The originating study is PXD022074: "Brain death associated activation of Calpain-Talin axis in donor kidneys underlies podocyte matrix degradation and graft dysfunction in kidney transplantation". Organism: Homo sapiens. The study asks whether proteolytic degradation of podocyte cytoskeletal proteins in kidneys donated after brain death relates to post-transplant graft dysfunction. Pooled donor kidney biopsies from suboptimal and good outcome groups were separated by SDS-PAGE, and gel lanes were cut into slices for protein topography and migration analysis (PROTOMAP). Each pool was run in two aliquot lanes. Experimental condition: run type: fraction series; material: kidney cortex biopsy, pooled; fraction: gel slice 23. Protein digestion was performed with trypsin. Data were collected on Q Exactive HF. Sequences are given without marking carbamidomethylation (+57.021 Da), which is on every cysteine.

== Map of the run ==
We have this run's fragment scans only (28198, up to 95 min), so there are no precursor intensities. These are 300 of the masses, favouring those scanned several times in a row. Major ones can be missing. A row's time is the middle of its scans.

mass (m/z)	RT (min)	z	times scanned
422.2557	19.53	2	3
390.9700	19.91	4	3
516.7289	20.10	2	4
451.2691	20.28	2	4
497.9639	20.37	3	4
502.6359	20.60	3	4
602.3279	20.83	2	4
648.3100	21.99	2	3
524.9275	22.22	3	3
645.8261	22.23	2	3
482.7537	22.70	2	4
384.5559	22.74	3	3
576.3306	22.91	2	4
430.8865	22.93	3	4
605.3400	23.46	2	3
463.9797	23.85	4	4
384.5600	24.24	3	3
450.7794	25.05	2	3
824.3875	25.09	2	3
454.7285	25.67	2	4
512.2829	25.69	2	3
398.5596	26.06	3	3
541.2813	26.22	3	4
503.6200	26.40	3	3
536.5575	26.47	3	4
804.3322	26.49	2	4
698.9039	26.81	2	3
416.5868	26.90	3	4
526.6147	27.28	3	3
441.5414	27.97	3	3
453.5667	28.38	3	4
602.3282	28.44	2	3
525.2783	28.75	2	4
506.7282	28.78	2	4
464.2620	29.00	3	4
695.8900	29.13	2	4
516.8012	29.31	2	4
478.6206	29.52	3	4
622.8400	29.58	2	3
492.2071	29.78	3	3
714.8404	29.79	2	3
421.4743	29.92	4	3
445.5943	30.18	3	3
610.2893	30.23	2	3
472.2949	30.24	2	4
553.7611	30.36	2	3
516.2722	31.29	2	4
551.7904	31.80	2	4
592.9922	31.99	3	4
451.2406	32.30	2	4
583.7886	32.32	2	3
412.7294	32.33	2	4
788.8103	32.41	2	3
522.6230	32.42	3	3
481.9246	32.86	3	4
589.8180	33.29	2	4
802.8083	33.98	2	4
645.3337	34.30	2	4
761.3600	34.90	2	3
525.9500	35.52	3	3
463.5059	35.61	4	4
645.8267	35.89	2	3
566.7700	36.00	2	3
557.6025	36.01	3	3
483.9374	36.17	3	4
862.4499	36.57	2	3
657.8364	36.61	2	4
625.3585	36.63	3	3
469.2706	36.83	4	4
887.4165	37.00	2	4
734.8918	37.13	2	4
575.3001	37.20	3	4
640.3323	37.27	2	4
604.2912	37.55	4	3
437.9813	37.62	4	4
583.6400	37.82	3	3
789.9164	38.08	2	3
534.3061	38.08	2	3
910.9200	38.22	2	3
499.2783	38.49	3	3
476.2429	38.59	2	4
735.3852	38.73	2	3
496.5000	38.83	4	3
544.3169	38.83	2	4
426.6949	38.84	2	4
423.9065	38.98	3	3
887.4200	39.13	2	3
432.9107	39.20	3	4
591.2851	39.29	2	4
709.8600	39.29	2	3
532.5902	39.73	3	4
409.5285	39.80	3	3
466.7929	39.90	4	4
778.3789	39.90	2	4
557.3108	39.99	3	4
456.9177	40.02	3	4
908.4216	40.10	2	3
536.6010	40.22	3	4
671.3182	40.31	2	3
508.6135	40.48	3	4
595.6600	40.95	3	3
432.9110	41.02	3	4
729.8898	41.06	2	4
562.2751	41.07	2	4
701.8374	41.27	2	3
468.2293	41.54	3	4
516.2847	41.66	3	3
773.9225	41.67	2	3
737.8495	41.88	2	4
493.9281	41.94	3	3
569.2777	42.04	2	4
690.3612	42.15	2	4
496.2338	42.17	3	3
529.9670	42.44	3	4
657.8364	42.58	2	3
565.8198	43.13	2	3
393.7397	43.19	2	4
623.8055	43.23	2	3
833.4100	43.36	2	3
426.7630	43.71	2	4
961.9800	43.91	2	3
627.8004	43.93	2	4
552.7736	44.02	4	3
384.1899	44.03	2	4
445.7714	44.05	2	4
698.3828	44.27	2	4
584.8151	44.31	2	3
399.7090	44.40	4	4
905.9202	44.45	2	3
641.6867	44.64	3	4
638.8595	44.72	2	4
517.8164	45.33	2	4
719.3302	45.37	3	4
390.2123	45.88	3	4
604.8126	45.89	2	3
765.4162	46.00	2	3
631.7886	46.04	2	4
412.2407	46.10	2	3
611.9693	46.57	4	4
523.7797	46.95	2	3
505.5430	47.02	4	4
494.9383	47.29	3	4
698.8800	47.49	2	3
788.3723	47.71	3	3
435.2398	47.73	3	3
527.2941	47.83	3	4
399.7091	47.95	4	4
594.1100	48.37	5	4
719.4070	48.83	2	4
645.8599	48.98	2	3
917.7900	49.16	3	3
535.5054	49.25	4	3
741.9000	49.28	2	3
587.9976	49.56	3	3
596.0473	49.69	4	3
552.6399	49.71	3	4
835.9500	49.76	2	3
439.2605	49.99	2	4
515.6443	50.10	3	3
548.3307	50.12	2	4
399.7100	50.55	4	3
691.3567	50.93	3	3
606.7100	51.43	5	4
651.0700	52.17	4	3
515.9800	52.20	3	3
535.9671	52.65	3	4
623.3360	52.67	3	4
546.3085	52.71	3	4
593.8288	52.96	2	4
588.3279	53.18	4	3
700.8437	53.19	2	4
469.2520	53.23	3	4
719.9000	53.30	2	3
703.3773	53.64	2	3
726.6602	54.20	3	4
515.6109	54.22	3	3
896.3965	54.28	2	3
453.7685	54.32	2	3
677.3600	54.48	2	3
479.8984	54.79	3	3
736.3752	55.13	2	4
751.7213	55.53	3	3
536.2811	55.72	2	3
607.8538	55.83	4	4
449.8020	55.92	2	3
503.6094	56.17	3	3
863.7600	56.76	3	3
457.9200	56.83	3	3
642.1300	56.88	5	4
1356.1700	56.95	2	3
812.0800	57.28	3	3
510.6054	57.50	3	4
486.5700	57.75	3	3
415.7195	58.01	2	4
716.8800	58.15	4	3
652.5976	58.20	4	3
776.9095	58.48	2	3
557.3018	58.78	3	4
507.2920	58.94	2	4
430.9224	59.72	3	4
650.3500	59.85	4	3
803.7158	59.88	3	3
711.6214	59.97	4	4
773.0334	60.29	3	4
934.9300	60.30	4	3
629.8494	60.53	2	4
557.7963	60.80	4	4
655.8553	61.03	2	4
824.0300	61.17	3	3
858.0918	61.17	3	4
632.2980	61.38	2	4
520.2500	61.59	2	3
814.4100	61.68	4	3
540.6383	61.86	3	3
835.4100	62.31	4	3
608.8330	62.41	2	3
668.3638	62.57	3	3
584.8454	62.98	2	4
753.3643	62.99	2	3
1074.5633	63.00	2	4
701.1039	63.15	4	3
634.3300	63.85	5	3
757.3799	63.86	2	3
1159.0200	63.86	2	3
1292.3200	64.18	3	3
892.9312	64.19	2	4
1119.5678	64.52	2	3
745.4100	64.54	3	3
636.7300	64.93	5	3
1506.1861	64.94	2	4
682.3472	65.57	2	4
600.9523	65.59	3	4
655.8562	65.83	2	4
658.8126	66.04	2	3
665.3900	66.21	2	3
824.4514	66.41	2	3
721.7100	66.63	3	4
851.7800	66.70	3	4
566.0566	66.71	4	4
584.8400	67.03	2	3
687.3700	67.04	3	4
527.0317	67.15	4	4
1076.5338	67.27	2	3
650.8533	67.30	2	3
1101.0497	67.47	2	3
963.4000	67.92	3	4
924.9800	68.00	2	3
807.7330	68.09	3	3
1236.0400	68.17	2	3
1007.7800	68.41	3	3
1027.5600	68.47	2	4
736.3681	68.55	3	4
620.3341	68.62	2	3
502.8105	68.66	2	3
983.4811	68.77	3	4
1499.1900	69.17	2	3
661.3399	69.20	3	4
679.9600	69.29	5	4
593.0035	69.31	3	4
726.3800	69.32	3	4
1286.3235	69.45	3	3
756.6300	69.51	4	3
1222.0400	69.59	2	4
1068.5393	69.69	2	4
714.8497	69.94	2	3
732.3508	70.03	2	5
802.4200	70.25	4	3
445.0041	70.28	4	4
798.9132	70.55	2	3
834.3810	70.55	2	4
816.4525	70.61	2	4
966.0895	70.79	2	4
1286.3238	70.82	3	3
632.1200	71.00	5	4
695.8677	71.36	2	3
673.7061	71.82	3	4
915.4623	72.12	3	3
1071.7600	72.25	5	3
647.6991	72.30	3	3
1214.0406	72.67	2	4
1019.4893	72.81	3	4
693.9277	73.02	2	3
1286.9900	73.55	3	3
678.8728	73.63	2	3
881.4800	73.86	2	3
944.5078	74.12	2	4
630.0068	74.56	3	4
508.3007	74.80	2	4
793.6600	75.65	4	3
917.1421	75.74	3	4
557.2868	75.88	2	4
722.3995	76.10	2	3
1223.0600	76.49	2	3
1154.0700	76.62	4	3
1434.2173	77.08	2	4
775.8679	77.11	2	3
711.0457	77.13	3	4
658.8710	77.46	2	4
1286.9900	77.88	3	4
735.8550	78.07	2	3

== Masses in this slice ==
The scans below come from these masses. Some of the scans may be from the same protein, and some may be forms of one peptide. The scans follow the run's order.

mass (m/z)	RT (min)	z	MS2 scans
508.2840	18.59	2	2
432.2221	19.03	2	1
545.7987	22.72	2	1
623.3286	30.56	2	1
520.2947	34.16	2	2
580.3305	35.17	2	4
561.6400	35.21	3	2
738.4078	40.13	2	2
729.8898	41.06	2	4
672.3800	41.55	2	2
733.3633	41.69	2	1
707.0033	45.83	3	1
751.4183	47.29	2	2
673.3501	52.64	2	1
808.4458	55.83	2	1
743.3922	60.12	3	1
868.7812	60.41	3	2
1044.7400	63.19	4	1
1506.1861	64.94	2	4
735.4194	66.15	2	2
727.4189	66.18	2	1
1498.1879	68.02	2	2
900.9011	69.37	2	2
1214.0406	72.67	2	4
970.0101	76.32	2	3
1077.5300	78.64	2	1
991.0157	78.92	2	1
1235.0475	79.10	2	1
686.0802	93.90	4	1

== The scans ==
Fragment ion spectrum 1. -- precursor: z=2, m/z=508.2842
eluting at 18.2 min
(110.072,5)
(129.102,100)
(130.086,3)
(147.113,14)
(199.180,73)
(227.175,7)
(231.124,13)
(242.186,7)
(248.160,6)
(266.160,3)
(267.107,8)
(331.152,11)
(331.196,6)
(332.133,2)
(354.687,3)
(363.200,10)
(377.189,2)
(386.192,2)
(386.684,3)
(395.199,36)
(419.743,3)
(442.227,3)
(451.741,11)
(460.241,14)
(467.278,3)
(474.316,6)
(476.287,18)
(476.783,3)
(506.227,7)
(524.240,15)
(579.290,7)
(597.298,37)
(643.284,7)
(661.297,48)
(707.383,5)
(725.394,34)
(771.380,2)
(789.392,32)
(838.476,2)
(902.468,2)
Call: LIKHEM[Oxidation]TK 0.99
Assigned peaks:
147.113 y1
248.160 y2
395.199 y3
524.240 y4
661.297 y5
331.152 y5++
789.392 y6
902.468 y7
451.741 y7++
227.175 b2
129.102 y1-H2O
130.086 y1-NH3
331.196 y3-CH4SO
377.189 y3-H2O
460.241 y4-CH4SO
506.227 y4-H2O
597.298 y5-CH4SO
643.284 y5-H2O
725.394 y6-CH4SO
771.380 y6-H2O
386.192 y6-H2O++
386.684 y6-NH3++
838.476 y7-CH4SO
419.743 y7-CH4SO++
474.316 b4-H2O
199.180 a2
476.287 p-CH4SO++
242.186 internal IK
266.160 internal KH
267.107 internal HE
110.072 imm(H)

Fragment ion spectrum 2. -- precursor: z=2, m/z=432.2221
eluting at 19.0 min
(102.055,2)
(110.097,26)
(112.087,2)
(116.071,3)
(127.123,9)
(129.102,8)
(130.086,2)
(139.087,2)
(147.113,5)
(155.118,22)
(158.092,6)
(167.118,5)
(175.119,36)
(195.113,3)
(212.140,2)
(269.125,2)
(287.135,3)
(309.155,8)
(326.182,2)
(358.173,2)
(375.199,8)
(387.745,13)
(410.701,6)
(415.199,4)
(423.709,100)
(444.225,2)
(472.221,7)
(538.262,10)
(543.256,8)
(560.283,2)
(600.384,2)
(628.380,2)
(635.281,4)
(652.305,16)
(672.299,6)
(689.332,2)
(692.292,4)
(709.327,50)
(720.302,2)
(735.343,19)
Call: [Delta:H(2)C(2)]-KGNYAER 0.90
Assigned peaks:
175.119 y1
375.199 y3
538.262 y4
652.305 y5
709.327 y6
155.118 b1
212.140 b2
326.182 b3
560.283 b5
689.332 b6
158.092 y1-NH3
287.135 y2-NH3
358.173 y3-NH3
635.281 y5-NH3
195.113 b2-NH3
309.155 b3-NH3
472.221 b4-NH3
543.256 b5-NH3
672.299 b6-NH3
127.123 a1
423.709 p-NH3++
102.055 imm(E)
112.087 imm(R-NH3)

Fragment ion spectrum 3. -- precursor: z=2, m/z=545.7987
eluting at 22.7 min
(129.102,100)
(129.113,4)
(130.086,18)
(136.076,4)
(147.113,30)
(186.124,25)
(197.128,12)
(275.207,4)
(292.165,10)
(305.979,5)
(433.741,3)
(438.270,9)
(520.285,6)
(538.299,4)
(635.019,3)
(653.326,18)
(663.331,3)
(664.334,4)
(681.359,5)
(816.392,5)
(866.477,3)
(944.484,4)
Call: [Gln->pyro-Glu]-QIGKQDYKK 0.99
Assigned peaks:
147.113 y1
275.207 y2
438.270 y3
681.359 y5
866.477 y7
433.741 y7++
538.299 b5
653.326 b6
816.392 b7
944.484 b8
129.102 y1-H2O
130.086 y1-NH3
664.334 y5-NH3
520.285 b5-H2O
197.128 a2
186.124 internal GK
292.165 internal YK
136.076 imm(Y)

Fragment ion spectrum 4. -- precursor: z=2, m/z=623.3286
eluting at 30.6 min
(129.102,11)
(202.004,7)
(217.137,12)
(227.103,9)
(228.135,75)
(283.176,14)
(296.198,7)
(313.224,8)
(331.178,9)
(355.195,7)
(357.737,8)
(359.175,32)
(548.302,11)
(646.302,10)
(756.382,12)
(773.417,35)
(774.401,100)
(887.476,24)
Call: GGIMLPEKSQ[Deamidated]GK 0.80
Assigned peaks:
548.302 y5
774.401 y7
887.476 y8
228.135 b3
359.175 b4
129.102 y1-H2O
756.382 y7-H2O
331.178 a4
227.103 internal PE
355.195 internal PEK

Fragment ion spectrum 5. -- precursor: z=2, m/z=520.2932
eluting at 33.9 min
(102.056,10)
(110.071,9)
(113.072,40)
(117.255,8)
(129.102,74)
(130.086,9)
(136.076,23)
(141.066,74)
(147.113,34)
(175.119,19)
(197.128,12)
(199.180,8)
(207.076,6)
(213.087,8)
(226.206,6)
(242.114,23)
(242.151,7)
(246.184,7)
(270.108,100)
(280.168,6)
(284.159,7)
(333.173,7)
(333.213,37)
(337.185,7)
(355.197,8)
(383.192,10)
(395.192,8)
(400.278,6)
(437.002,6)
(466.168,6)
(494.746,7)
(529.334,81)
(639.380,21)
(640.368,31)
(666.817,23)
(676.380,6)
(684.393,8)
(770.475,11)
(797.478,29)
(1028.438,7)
Call: [Delta:H(2)C(2)]-GGEIQPVSVK 0.90
Assigned peaks:
147.113 y1
246.184 y2
333.213 y3
529.334 y5
770.475 y7
141.066 b2
270.108 b3
383.192 b4
129.102 y1-H2O
130.086 y1-NH3
639.380 y6-H2O
640.368 y6-NH3
113.072 a2
242.114 a3
355.197 a4
197.128 internal PV
242.151 internal IQ
284.159 internal PVS
102.056 imm(E)

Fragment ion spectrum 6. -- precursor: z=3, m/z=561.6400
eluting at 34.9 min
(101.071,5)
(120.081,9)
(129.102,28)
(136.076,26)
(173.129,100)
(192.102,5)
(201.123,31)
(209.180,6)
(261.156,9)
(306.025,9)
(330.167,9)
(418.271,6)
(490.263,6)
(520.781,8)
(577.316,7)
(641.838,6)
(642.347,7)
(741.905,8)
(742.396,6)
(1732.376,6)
Call: SLSIEIGHEVKTQNK 0.90
Assigned peaks:
261.156 y2
490.263 y4
520.781 y9++
577.316 y10++
641.838 y11++
741.905 y13++
201.123 b2
129.102 y1-H2O
173.129 a2
330.167 internal SIE
101.071 imm(Q)

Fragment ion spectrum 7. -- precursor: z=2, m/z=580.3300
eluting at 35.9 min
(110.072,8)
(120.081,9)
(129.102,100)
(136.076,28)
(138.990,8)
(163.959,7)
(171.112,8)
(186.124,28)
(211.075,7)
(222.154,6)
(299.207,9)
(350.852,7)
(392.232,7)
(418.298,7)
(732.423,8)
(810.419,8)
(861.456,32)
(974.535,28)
Call: KGLSTQAIWR 0.60; or GKIELEETIK 0.20
Assigned peaks for the first candidate:
861.456 y7
974.535 y8
186.124 b2
299.207 b3

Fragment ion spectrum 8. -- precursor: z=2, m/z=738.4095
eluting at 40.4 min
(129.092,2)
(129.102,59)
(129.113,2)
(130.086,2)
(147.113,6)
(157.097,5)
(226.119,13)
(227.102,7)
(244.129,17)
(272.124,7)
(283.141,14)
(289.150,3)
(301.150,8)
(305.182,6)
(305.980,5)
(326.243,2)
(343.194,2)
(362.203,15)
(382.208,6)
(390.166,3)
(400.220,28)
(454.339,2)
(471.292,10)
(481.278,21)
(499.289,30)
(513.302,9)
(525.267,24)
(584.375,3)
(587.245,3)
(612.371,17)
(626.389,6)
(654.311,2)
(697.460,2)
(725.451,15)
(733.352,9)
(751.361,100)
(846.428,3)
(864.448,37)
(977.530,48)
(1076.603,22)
Call: VGDKVLLPEYGGTK 0.99
Assigned peaks:
147.113 y1
305.182 y3
362.203 y4
525.267 y5
654.311 y6
751.361 y7
864.448 y8
977.530 y9
1076.603 y10
157.097 b2
272.124 b3
400.220 b4
499.289 b5
612.371 b6
725.451 b7
130.086 y1-NH3
733.352 y7-H2O
846.428 y8-H2O
382.208 b4-H2O
481.278 b5-H2O
129.102 a2
244.129 a3
471.292 a5
584.375 a6
697.460 a7
227.102 internal PE
301.150 internal GDK
326.243 internal VLL
343.194 internal DKV
390.166 internal PEY
454.339 internal KVLL

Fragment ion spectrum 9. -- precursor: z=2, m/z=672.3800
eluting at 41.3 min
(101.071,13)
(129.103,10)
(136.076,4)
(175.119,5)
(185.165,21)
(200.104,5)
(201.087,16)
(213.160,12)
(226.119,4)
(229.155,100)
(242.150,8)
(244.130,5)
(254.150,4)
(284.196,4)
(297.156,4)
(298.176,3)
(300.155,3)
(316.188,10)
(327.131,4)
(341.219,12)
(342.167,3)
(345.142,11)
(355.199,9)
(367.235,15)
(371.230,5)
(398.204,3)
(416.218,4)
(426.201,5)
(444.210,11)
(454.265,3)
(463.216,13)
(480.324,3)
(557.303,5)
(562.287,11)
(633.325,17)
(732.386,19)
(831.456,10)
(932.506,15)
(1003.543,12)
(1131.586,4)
Call: VLQATVVAVGSGS[Formyl]K 0.65; or VLQATVVAVGS[Formyl]GSK 0.20
Assigned peaks for the first candidate:
463.216 y5
562.287 y6
633.325 y7
732.386 y8
831.456 y9
932.506 y10
1003.543 y11
213.160 b2
341.219 b3
129.103 y1-H2O
244.130 y2-H2O
557.303 y12-H2O++
185.165 a2
371.230 internal ATVV
101.071 imm(Q)

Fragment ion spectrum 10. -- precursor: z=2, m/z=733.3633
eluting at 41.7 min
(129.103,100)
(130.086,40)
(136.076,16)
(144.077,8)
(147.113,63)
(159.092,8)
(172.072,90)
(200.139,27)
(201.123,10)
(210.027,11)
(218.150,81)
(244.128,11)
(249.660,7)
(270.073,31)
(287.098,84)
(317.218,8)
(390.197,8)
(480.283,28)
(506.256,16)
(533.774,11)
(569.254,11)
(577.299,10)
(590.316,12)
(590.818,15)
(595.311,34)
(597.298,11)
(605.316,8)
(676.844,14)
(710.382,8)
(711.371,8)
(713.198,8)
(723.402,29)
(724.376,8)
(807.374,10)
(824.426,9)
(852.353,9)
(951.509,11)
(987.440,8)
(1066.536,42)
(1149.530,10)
Call: NGDLDEVKDYVAK 0.99
Assigned peaks:
147.113 y1
218.150 y2
317.218 y3
480.283 y4
595.311 y5
723.402 y6
951.509 y8
1066.536 y9
533.774 y9++
590.316 y10++
172.072 b2
287.098 b3
129.103 y1-H2O
130.086 y1-NH3
200.139 y2-H2O
201.123 y2-NH3
577.299 y5-H2O
270.073 b3-NH3
144.077 a2
244.128 internal KD
136.076 imm(Y)
590.818 y10++ isotope

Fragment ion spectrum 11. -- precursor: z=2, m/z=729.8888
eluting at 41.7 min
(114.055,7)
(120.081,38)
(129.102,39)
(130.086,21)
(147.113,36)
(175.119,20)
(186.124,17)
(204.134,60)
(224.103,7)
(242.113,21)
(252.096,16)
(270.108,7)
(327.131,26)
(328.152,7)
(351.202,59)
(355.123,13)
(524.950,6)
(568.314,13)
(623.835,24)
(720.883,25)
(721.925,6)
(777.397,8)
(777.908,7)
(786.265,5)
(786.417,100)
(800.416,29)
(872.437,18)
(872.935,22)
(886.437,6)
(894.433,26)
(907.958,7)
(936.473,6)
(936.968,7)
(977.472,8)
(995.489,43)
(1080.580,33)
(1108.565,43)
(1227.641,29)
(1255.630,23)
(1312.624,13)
Call: [Acetyl]-AQVARPGGDTIFGK 0.85
Assigned peaks:
147.113 y1
204.134 y2
351.202 y3
114.055 b1
242.113 b2
568.314 b5
894.433 b9
995.489 b10
1108.565 b11
1255.630 b12
129.102 y1-H2O
130.086 y1-NH3
186.124 y2-H2O
224.103 b2-H2O
977.472 b10-H2O
1080.580 a11
1227.641 a12
720.883 p-H2O++
327.131 internal PGGD
120.081 imm(F)

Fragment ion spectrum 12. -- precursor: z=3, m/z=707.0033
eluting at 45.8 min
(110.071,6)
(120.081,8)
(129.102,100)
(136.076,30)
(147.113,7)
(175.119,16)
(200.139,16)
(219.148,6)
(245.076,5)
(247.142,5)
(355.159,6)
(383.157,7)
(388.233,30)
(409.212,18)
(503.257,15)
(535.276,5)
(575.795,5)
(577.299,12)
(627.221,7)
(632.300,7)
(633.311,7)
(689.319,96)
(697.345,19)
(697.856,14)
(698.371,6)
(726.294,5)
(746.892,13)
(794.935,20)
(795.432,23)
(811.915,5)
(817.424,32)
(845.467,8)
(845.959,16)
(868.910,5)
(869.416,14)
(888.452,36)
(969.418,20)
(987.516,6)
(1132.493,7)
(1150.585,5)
Call: N[Ammonia-loss]GDLDEVKDYVAKGEDVNR 0.70
Assigned peaks:
175.119 y1
388.233 y3
503.257 y4
632.300 y5
689.319 y6
817.424 y7
409.212 y7++
888.452 y8
987.516 y9
1150.585 y10
575.795 y10++
633.311 y11++
697.345 y12++
746.892 y13++
383.157 b4
627.221 b6
726.294 b7
969.418 b9
1132.493 b10
355.159 a4
200.139 internal AK
245.076 internal DE
136.076 imm(Y)

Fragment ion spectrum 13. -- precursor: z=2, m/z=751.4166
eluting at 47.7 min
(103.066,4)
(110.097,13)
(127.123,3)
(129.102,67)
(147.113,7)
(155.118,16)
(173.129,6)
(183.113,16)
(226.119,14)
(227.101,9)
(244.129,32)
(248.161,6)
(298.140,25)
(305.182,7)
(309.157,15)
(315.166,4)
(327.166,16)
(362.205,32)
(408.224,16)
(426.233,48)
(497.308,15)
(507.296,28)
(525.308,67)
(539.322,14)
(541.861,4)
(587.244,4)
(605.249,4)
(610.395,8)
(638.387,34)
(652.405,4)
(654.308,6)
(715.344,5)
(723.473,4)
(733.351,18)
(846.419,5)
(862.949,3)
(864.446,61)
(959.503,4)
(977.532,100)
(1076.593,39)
Compared with scan 8, the neutral mass is about 26.01 Da heavier. Recurring here: that scan's y1, y3, y4, y6, y8, y9 and y10. Moved by the same mass: that scan's b2 to 183.113, b3 to 298.140, b4 to 426.233, b5 to 525.308, b6 to 638.387.
Call: [Delta:H(2)C(2)]-VGDKVLLPEYGGTK 0.90
Assigned peaks:
147.113 y1
248.161 y2
305.182 y3
362.205 y4
654.308 y6
864.446 y8
977.532 y9
1076.593 y10
183.113 b2
298.140 b3
426.233 b4
525.308 b5
638.387 b6
129.102 y1-H2O
733.351 y7-H2O
408.224 b4-H2O
507.296 b5-H2O
155.118 a2
497.308 a5
610.395 a6
227.101 internal PE
244.129 internal DK

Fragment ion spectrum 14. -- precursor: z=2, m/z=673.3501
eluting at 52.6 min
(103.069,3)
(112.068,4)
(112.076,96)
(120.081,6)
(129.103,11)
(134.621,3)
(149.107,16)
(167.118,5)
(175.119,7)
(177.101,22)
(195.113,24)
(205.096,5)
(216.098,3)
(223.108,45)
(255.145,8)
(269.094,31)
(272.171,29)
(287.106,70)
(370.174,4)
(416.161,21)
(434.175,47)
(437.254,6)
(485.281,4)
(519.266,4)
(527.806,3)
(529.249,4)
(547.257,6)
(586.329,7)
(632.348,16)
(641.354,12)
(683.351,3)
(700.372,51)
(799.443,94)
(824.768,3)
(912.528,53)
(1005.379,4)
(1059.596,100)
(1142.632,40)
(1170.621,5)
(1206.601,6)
Call: [Acetyl]-PM[Oxidation]FIVNTNVPR 0.99
Assigned peaks:
175.119 y1
272.171 y2
485.281 y4
586.329 y5
700.372 y6
799.443 y7
912.528 y8
1059.596 y9
287.106 b2
434.175 b3
547.257 b4
255.145 y2-NH3
683.351 y6-NH3
1142.632 y10-CH4SO
223.108 b2-CH4SO
269.094 b2-H2O
370.174 b3-CH4SO
416.161 b3-H2O
529.249 b4-H2O
112.076 a1
519.266 a4
641.354 p-CH4SO++
216.098 internal NT
120.081 imm(F)

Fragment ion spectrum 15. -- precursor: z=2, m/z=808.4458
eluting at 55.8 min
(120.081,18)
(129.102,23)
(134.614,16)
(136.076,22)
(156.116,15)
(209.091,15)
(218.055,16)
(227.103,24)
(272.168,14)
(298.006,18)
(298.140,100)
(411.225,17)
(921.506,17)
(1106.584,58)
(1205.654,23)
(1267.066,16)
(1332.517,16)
Call: [Formyl]-TPALVNAAVTYSKPR 0.30; or T[Formyl]PALVNAAVTYSKPR 0.10
Assigned peaks for the first candidate:
272.168 y2
921.506 y8
1106.584 y10
1205.654 y11
227.103 b2
298.140 b3
411.225 b4
209.091 b2-H2O
136.076 imm(Y)

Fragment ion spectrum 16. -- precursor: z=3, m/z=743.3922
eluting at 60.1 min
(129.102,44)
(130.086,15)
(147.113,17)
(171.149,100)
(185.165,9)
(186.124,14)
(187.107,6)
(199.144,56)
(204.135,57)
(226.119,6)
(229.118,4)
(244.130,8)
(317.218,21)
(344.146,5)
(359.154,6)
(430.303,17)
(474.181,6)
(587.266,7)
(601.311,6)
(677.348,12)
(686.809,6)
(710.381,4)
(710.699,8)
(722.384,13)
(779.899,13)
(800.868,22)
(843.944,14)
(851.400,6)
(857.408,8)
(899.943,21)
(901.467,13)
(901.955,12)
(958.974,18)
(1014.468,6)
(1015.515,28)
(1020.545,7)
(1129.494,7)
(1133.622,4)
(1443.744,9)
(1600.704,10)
Call: VVLDDKDYFLFRDGDILGK 0.99
Assigned peaks:
147.113 y1
204.135 y2
317.218 y3
430.303 y4
1020.545 y9
1133.622 y10
722.384 y12++
779.899 y13++
843.944 y14++
901.467 y15++
958.974 y16++
1015.515 y17++
677.348 y17+++
199.144 b2
899.943 b15++
129.102 y1-H2O
130.086 y1-NH3
186.124 y2-H2O
187.107 y2-NH3
171.149 a2
229.118 internal LD
244.130 internal DK
344.146 internal LDD
359.154 internal DDK
474.181 internal DDKD

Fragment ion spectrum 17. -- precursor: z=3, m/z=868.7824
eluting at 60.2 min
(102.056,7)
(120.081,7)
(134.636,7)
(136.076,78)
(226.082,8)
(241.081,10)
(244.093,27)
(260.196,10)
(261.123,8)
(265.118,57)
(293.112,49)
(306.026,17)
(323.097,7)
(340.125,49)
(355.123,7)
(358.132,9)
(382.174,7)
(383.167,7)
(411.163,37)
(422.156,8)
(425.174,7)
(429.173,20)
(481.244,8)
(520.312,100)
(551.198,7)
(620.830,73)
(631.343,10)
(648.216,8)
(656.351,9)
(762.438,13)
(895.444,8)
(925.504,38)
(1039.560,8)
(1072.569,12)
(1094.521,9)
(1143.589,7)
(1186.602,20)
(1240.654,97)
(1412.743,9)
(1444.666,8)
Call: ENNAVYAFLGLTAPPGSKEAEVQAK 0.90
Assigned peaks:
1143.589 y11
1240.654 y12
620.830 y12++
656.351 y13++
1412.743 y14
244.093 b2
358.132 b3
429.173 b4
226.082 b2-H2O
340.125 b3-H2O
411.163 b4-H2O
102.056 a1
382.174 internal YAF
481.244 internal VYAF
120.081 imm(F)
136.076 imm(Y)

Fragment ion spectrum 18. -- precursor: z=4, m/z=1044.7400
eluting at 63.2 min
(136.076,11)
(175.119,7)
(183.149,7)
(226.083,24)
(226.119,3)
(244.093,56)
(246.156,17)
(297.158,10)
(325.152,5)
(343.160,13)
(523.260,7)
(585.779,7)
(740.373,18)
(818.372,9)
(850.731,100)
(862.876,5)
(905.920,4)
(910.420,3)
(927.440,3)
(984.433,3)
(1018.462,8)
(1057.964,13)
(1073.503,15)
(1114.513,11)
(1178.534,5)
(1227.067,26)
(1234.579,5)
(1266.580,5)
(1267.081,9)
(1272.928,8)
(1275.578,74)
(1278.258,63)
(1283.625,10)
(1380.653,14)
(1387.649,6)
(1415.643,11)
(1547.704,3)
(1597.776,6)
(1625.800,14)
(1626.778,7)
Call: ENVPENSRPATGYPLPPQIFNESQYRGDYDAFFEAR via the M+1 peak 0.80; or ENVPEN[Deamidated]SRPATGYPLPPQIFNESQYRGDYDAFFEAR 0.05
Assigned peaks for the first candidate:
175.119 y1
246.156 y2
740.373 y6
1018.462 y8
862.876 y14++
984.433 y16++
1057.964 y17++
1114.513 y18++
1178.534 y19++
1227.067 y20++
818.372 y20+++
1275.578 y21++
850.731 y21+++
1380.653 y23++
1278.258 y33+++
244.093 b2
343.160 b3
1415.643 b13
1625.800 b15
1266.580 y21-H2O++
1267.081 y21-NH3++
226.083 b2-H2O
325.152 b3-H2O
1234.579 b12-H2O
226.119 internal PQ
136.076 imm(Y)

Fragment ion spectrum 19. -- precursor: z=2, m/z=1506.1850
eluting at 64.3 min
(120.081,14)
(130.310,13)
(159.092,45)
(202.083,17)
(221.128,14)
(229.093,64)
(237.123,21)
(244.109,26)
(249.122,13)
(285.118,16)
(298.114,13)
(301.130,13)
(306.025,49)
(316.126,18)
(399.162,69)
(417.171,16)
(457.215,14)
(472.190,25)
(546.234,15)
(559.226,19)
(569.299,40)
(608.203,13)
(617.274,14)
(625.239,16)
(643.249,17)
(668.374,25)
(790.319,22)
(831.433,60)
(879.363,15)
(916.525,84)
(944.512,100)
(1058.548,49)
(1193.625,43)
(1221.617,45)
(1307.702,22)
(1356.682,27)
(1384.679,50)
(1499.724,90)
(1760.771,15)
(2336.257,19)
Call: ISPDRVYINYYDM[Oxidation]NAANVGWNNSTFA 0.90
Assigned peaks:
237.123 y2
569.299 b5
668.374 b6
831.433 b7
944.512 b8
1058.548 b9
1221.617 b10
1384.679 b11
1499.724 b12
1760.771 b14
879.363 y8-NH3
1193.625 a10
1356.682 a11
221.128 internal TF-CO
229.093 internal NN
249.122 internal TF
417.171 internal NNST
457.215 internal NVGW
472.190 internal GWNN
120.081 imm(F)
159.092 imm(W)

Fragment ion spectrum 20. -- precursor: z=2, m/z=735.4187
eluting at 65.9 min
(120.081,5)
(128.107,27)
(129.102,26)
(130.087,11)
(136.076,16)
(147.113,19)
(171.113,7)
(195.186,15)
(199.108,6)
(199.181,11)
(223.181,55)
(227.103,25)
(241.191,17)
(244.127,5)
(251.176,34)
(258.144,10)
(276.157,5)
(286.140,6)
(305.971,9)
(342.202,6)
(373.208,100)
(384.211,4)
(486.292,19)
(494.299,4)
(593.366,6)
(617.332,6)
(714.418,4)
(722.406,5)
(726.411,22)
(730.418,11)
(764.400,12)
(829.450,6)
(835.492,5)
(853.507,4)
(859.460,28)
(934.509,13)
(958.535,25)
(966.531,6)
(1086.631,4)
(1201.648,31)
Call: [Acetyl]-LLDKVELMLPEK 0.90
Assigned peaks:
147.113 y1
276.157 y2
373.208 y3
486.292 y4
617.332 y5
730.418 y6
859.460 y7
958.535 y8
1086.631 y9
1201.648 y10
384.211 b3
853.507 b7
129.102 y1-H2O
130.087 y1-NH3
258.144 y2-H2O
251.176 b2-H2O
494.299 b4-H2O
593.366 b5-H2O
722.406 b6-H2O
835.492 b7-H2O
966.531 b8-H2O
128.107 a1
241.191 a2
726.411 p-H2O++
199.108 internal PE-CO
227.103 internal PE
244.127 internal DK
342.202 internal VEL

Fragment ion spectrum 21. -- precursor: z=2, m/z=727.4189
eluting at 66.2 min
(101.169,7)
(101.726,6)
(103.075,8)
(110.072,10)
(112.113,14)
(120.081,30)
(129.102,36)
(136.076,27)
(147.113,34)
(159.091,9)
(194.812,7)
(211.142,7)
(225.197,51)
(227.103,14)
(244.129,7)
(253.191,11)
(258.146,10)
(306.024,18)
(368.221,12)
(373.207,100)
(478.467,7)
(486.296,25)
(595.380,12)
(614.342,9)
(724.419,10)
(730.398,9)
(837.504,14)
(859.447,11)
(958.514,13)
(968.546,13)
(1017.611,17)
Relative to scan 20, the neutral mass is about 16.00 Da lighter. Recurring here: scan 20's y1, y3, y4, y7 and y8. Shifted by that mass: scan 20's b3 to 368.221, b7 to 837.504.
Call: [Delta:H(2)C(2)]-LLDKVELMLPEK 0.85
Assigned peaks:
147.113 y1
373.207 y3
486.296 y4
859.447 y7
958.514 y8
253.191 b2
368.221 b3
595.380 b5
724.419 b6
837.504 b7
968.546 b8
129.102 y1-H2O
258.146 y2-H2O
112.113 a1
225.197 a2
211.142 internal LP
227.103 internal PE
244.129 internal DK

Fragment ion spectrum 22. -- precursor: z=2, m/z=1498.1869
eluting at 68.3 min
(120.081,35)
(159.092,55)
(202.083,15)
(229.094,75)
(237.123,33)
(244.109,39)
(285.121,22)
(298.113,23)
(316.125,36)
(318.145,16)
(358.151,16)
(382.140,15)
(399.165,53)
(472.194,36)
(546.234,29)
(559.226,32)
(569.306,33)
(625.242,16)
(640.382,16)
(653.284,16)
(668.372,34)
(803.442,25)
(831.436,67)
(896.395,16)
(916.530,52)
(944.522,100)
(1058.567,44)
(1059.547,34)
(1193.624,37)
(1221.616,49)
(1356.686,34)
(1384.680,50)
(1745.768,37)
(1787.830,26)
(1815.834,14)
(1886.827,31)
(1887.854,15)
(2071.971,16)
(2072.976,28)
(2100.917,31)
Against scan 19, the neutral mass is about 16.00 Da lighter. The peaks in common include that scan's b5, b6, b7, b8, b9, b10, b11 and y2.
Call: ISPDRVYINYYDMNAANVGWNNSTFA 0.90
Assigned peaks:
237.123 y2
653.284 y6
896.395 y8
569.306 b5
668.372 b6
831.436 b7
944.522 b8
1058.567 b9
1221.616 b10
1384.680 b11
1815.834 b15
640.382 a6
803.442 a7
916.530 a8
1193.624 a10
1356.686 a11
202.083 internal NS
229.094 internal NN
244.109 internal GW
298.113 internal NNS-H2O
316.125 internal NNS
358.151 internal GWN
472.194 internal GWNN
120.081 imm(F)
159.092 imm(W)

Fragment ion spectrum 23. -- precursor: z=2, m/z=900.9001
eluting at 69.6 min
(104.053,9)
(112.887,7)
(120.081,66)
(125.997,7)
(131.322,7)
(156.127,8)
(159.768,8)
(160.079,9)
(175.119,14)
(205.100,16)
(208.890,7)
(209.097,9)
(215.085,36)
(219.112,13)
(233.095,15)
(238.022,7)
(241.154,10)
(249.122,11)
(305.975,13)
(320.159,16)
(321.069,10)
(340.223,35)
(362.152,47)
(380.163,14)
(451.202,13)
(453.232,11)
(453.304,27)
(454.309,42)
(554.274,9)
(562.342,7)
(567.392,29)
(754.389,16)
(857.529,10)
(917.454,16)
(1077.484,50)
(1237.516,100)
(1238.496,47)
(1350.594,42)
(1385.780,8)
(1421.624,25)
Call: MTFALCCYSLTFMR 0.99
Assigned peaks:
175.119 y1
453.232 y3
554.274 y4
754.389 y6
917.454 y7
1077.484 y8
1237.516 y9
1350.594 y10
1421.624 y11
233.095 b2
380.163 b3
451.202 b4
215.085 b2-H2O
362.152 b3-H2O
205.100 a2
219.112 internal FA
249.122 internal TF
320.159 internal TFA
321.069 internal CC
104.053 imm(M)
120.081 imm(F)

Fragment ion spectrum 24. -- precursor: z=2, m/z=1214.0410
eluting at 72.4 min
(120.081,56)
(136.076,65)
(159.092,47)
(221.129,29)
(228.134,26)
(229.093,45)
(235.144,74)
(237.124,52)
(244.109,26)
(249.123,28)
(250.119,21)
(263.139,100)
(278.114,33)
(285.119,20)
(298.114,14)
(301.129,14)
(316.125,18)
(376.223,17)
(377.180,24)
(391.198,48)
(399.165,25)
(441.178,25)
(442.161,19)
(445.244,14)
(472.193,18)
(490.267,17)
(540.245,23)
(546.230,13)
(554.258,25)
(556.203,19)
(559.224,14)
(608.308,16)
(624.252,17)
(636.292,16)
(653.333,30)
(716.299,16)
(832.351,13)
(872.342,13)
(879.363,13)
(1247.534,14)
Compared with scan 22, the neutral mass is about 568.29 Da lighter. The peaks in common include scan 22's y2. Shifted by that mass: that scan's b7 to 263.139 (b2 here), b8 to 376.223 (b3 here), b9 to 490.267 (b4 here), b10 to 653.333 (b5 here), b15 to 1247.534 (b10 here).
Call: VYINYYDMNAANVGWNNSTFA 0.90
Assigned peaks:
237.124 y2
263.139 b2
376.223 b3
490.267 b4
653.333 b5
1247.534 b10
879.363 y8-NH3
235.144 a2
221.129 internal TF-CO
228.134 internal IN
229.093 internal NN
244.109 internal GW
249.123 internal TF
250.119 internal NY-CO
278.114 internal NY
298.114 internal NNS-H2O
301.129 internal WN
316.125 internal NNS
391.198 internal YIN
441.178 internal NYY
442.161 internal YYD
472.193 internal GWNN
554.258 internal YINY
556.203 internal NYYD
120.081 imm(F)
136.076 imm(Y)
159.092 imm(W)

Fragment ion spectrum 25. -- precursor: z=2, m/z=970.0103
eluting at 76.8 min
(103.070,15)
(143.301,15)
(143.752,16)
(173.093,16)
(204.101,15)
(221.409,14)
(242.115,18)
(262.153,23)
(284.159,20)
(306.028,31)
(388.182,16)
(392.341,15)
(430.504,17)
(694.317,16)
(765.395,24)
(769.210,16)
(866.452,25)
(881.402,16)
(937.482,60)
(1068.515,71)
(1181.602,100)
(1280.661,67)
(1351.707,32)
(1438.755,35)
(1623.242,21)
Call: LSTAQSAVLMATGFIWSR 0.99
Assigned peaks:
262.153 y2
765.395 y6
866.452 y7
937.482 y8
1068.515 y9
1181.602 y10
1280.661 y11
1351.707 y12
1438.755 y13
284.159 b3-H2O
388.182 internal STAQ

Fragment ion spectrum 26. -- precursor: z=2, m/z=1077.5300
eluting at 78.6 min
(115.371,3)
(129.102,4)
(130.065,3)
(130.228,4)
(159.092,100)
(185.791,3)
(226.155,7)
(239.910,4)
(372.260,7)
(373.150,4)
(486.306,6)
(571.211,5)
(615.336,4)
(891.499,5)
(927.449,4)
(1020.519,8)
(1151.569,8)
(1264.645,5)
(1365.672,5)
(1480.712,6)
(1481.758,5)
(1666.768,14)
Call: GITWGEETLM[Oxidation]EYLENPKK 0.70; or GITW[Oxidation]GEETLMEYLENPKK 0.20
Assigned peaks for the first candidate:
372.260 y3
486.306 y4
615.336 y5
891.499 y7
1020.519 y8
129.102 y1-H2O
226.155 internal PK
373.150 internal WGE
159.092 imm(W)

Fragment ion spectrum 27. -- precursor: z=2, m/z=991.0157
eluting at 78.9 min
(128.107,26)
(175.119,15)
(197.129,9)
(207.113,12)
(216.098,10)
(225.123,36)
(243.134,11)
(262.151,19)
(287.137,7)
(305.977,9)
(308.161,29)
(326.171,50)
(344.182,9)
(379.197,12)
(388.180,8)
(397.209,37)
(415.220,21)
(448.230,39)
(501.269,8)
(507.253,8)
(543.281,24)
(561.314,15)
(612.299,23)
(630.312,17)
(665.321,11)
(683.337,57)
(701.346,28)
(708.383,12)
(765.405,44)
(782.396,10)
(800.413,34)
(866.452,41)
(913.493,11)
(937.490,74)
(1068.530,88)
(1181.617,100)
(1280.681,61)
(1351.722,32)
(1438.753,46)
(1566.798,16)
Compared with scan 25, the neutral mass is about 42.01 Da heavier. Shared peaks include that scan's y6, y7, y8, y9, y10, y11, y12 and y13.
Call: [Acetyl]-LSTAQSAVLMATGFIWSR 0.85
Assigned peaks:
175.119 y1
262.151 y2
448.230 y3
561.314 y4
708.383 y5
765.405 y6
866.452 y7
937.490 y8
1068.530 y9
1181.617 y10
1280.681 y11
1351.722 y12
1438.753 y13
1566.798 y14
243.134 b2
344.182 b3
415.220 b4
543.281 b5
630.312 b6
701.346 b7
800.413 b8
913.493 b9
225.123 b2-H2O
326.171 b3-H2O
397.209 b4-H2O
612.299 b6-H2O
683.337 b7-H2O
128.107 a1
216.098 internal QS
287.137 internal AQS
388.180 internal STAQ

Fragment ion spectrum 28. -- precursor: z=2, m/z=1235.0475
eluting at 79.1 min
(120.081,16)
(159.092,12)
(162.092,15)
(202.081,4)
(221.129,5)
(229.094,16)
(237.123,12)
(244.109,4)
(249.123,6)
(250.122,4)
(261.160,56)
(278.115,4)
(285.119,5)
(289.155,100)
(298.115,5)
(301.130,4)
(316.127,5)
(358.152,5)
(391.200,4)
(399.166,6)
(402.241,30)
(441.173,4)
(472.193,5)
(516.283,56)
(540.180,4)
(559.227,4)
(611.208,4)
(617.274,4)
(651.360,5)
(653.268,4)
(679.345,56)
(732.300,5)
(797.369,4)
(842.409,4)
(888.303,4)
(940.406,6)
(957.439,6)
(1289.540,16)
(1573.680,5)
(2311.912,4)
Call: [Delta:H(2)C(2)]-VYINYYDM[Oxidation]NAANVGWNNSTFA 0.40
Assigned peaks:
237.123 y2
289.155 b2
402.241 b3
516.283 b4
679.345 b5
842.409 b6
957.439 b7
1289.540 b10
940.406 b7-NH3
261.160 a2
202.081 internal NS
221.129 internal TF-CO
229.094 internal NN
244.109 internal GW
249.123 internal TF
278.115 internal NY
298.115 internal NNS-H2O
301.130 internal WN
316.127 internal NNS
358.152 internal GWN
391.200 internal YIN
472.193 internal GWNN
540.180 internal YDM[Oxidation]N
120.081 imm(F)
159.092 imm(W)

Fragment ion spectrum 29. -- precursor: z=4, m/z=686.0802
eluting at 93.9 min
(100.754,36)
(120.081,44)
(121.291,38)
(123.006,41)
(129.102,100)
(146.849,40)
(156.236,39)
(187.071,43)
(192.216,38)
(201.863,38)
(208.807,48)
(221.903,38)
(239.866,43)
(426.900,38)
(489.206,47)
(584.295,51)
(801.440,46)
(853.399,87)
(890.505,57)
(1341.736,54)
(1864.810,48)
Call: none found

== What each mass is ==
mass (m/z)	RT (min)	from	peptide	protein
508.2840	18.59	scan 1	LIKHEM[Oxidation]TK	MPC1
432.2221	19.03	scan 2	[Delta:H(2)C(2)]-KGNYAER	H2AC21 (or a close relative)
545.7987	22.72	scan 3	[Gln->pyro-Glu]-QIGKQDYKK	TRIQK
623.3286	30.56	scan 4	GGIMLPEKSQ[Deamidated]GK (uncertain)	HSPE1, if the peptide is right
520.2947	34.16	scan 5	[Delta:H(2)C(2)]-GGEIQPVSVK	HSPE1
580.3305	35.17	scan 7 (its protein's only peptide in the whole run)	KGLSTQAIWR (uncertain)	LRRC41, if the peptide is right (rests on one peptide)
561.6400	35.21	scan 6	SLSIEIGHEVKTQNK	BET1
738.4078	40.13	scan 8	VGDKVLLPEYGGTK	HSPE1
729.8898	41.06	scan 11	[Acetyl]-AQVARPGGDTIFGK	HINT1
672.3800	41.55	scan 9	VLQATVVAVGSGS[Formyl]K (site uncertain)	HSPE1
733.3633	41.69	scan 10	NGDLDEVKDYVAK	MTPN
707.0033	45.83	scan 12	N[Ammonia-loss]GDLDEVKDYVAKGEDVNR (uncertain)	MTPN, if the peptide is right
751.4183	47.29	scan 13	[Delta:H(2)C(2)]-VGDKVLLPEYGGTK	HSPE1
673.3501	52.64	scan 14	[Acetyl]-PM[Oxidation]FIVNTNVPR	MIF
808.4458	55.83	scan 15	[Formyl]-TPALVNAAVTYSKPR (only a guess)	ATP5MG, if the peptide is right
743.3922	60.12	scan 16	VVLDDKDYFLFRDGDILGK	HSPE1
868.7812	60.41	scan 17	ENNAVYAFLGLTAPPGSKEAEVQAK	SH3BGRL
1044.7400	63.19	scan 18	ENVPENSRPATGYPLPPQIFNESQYRGDYDAFFEAR via the M+1 peak (uncertain)	SH3BGRL
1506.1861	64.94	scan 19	ISPDRVYINYYDM[Oxidation]NAANVGWNNSTFA	MIF
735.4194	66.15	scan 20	[Acetyl]-LLDKVELMLPEK	MPC2
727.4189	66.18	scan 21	[Delta:H(2)C(2)]-LLDKVELMLPEK	MPC2
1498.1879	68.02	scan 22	ISPDRVYINYYDMNAANVGWNNSTFA	MIF
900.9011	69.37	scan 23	MTFALCCYSLTFMR	MPC1
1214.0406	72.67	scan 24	VYINYYDMNAANVGWNNSTFA	MIF
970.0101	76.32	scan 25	LSTAQSAVLMATGFIWSR	MPC2
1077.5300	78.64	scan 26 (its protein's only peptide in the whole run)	GITWGEETLM[Oxidation]EYLENPKK (site uncertain)	CYCS of Bos taurus, a contaminant (rests on one peptide)
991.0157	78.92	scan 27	[Acetyl]-LSTAQSAVLMATGFIWSR	MPC2
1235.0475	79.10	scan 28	[Delta:H(2)C(2)]-VYINYYDM[Oxidation]NAANVGWNNSTFA (only a guess)	MIF, if the peptide is right
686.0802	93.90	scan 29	unknown	-

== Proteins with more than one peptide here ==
- Scans 1 and 23: 2 peptides of Mitochondrial pyruvate carrier 1 (MPC1, Q9Y5U8). These scans cover residues 55-68 and 98-105 of its 109 residues.
- Scans 5, 8, 9, 13 and 16: 4 peptides of 10 kDa heat shock protein, mitochondrial (HSPE1, P61604). These scans cover residues 41-54 and 57-99 of its 102 residues. Scan 4 may belong here too.
- Scans 14, 19, 22 and 24: 3 peptides of Macrophage migration inhibitory factor (MIF, P14174). These scans cover residues 2-12 and 90-115 of its 115 residues. Scan 28 may belong here too.
- Scans 17 and 18: 2 peptides of Adapter SH3BGRL (SH3BGRL, O75368). These scans cover residues 51-111 of its 114 residues.
- Scans 20, 21, 25 and 27: 2 peptides of Mitochondrial pyruvate carrier 2 (MPC2, O95563). These scans cover residues 16-27 and 67-84 of its 127 residues.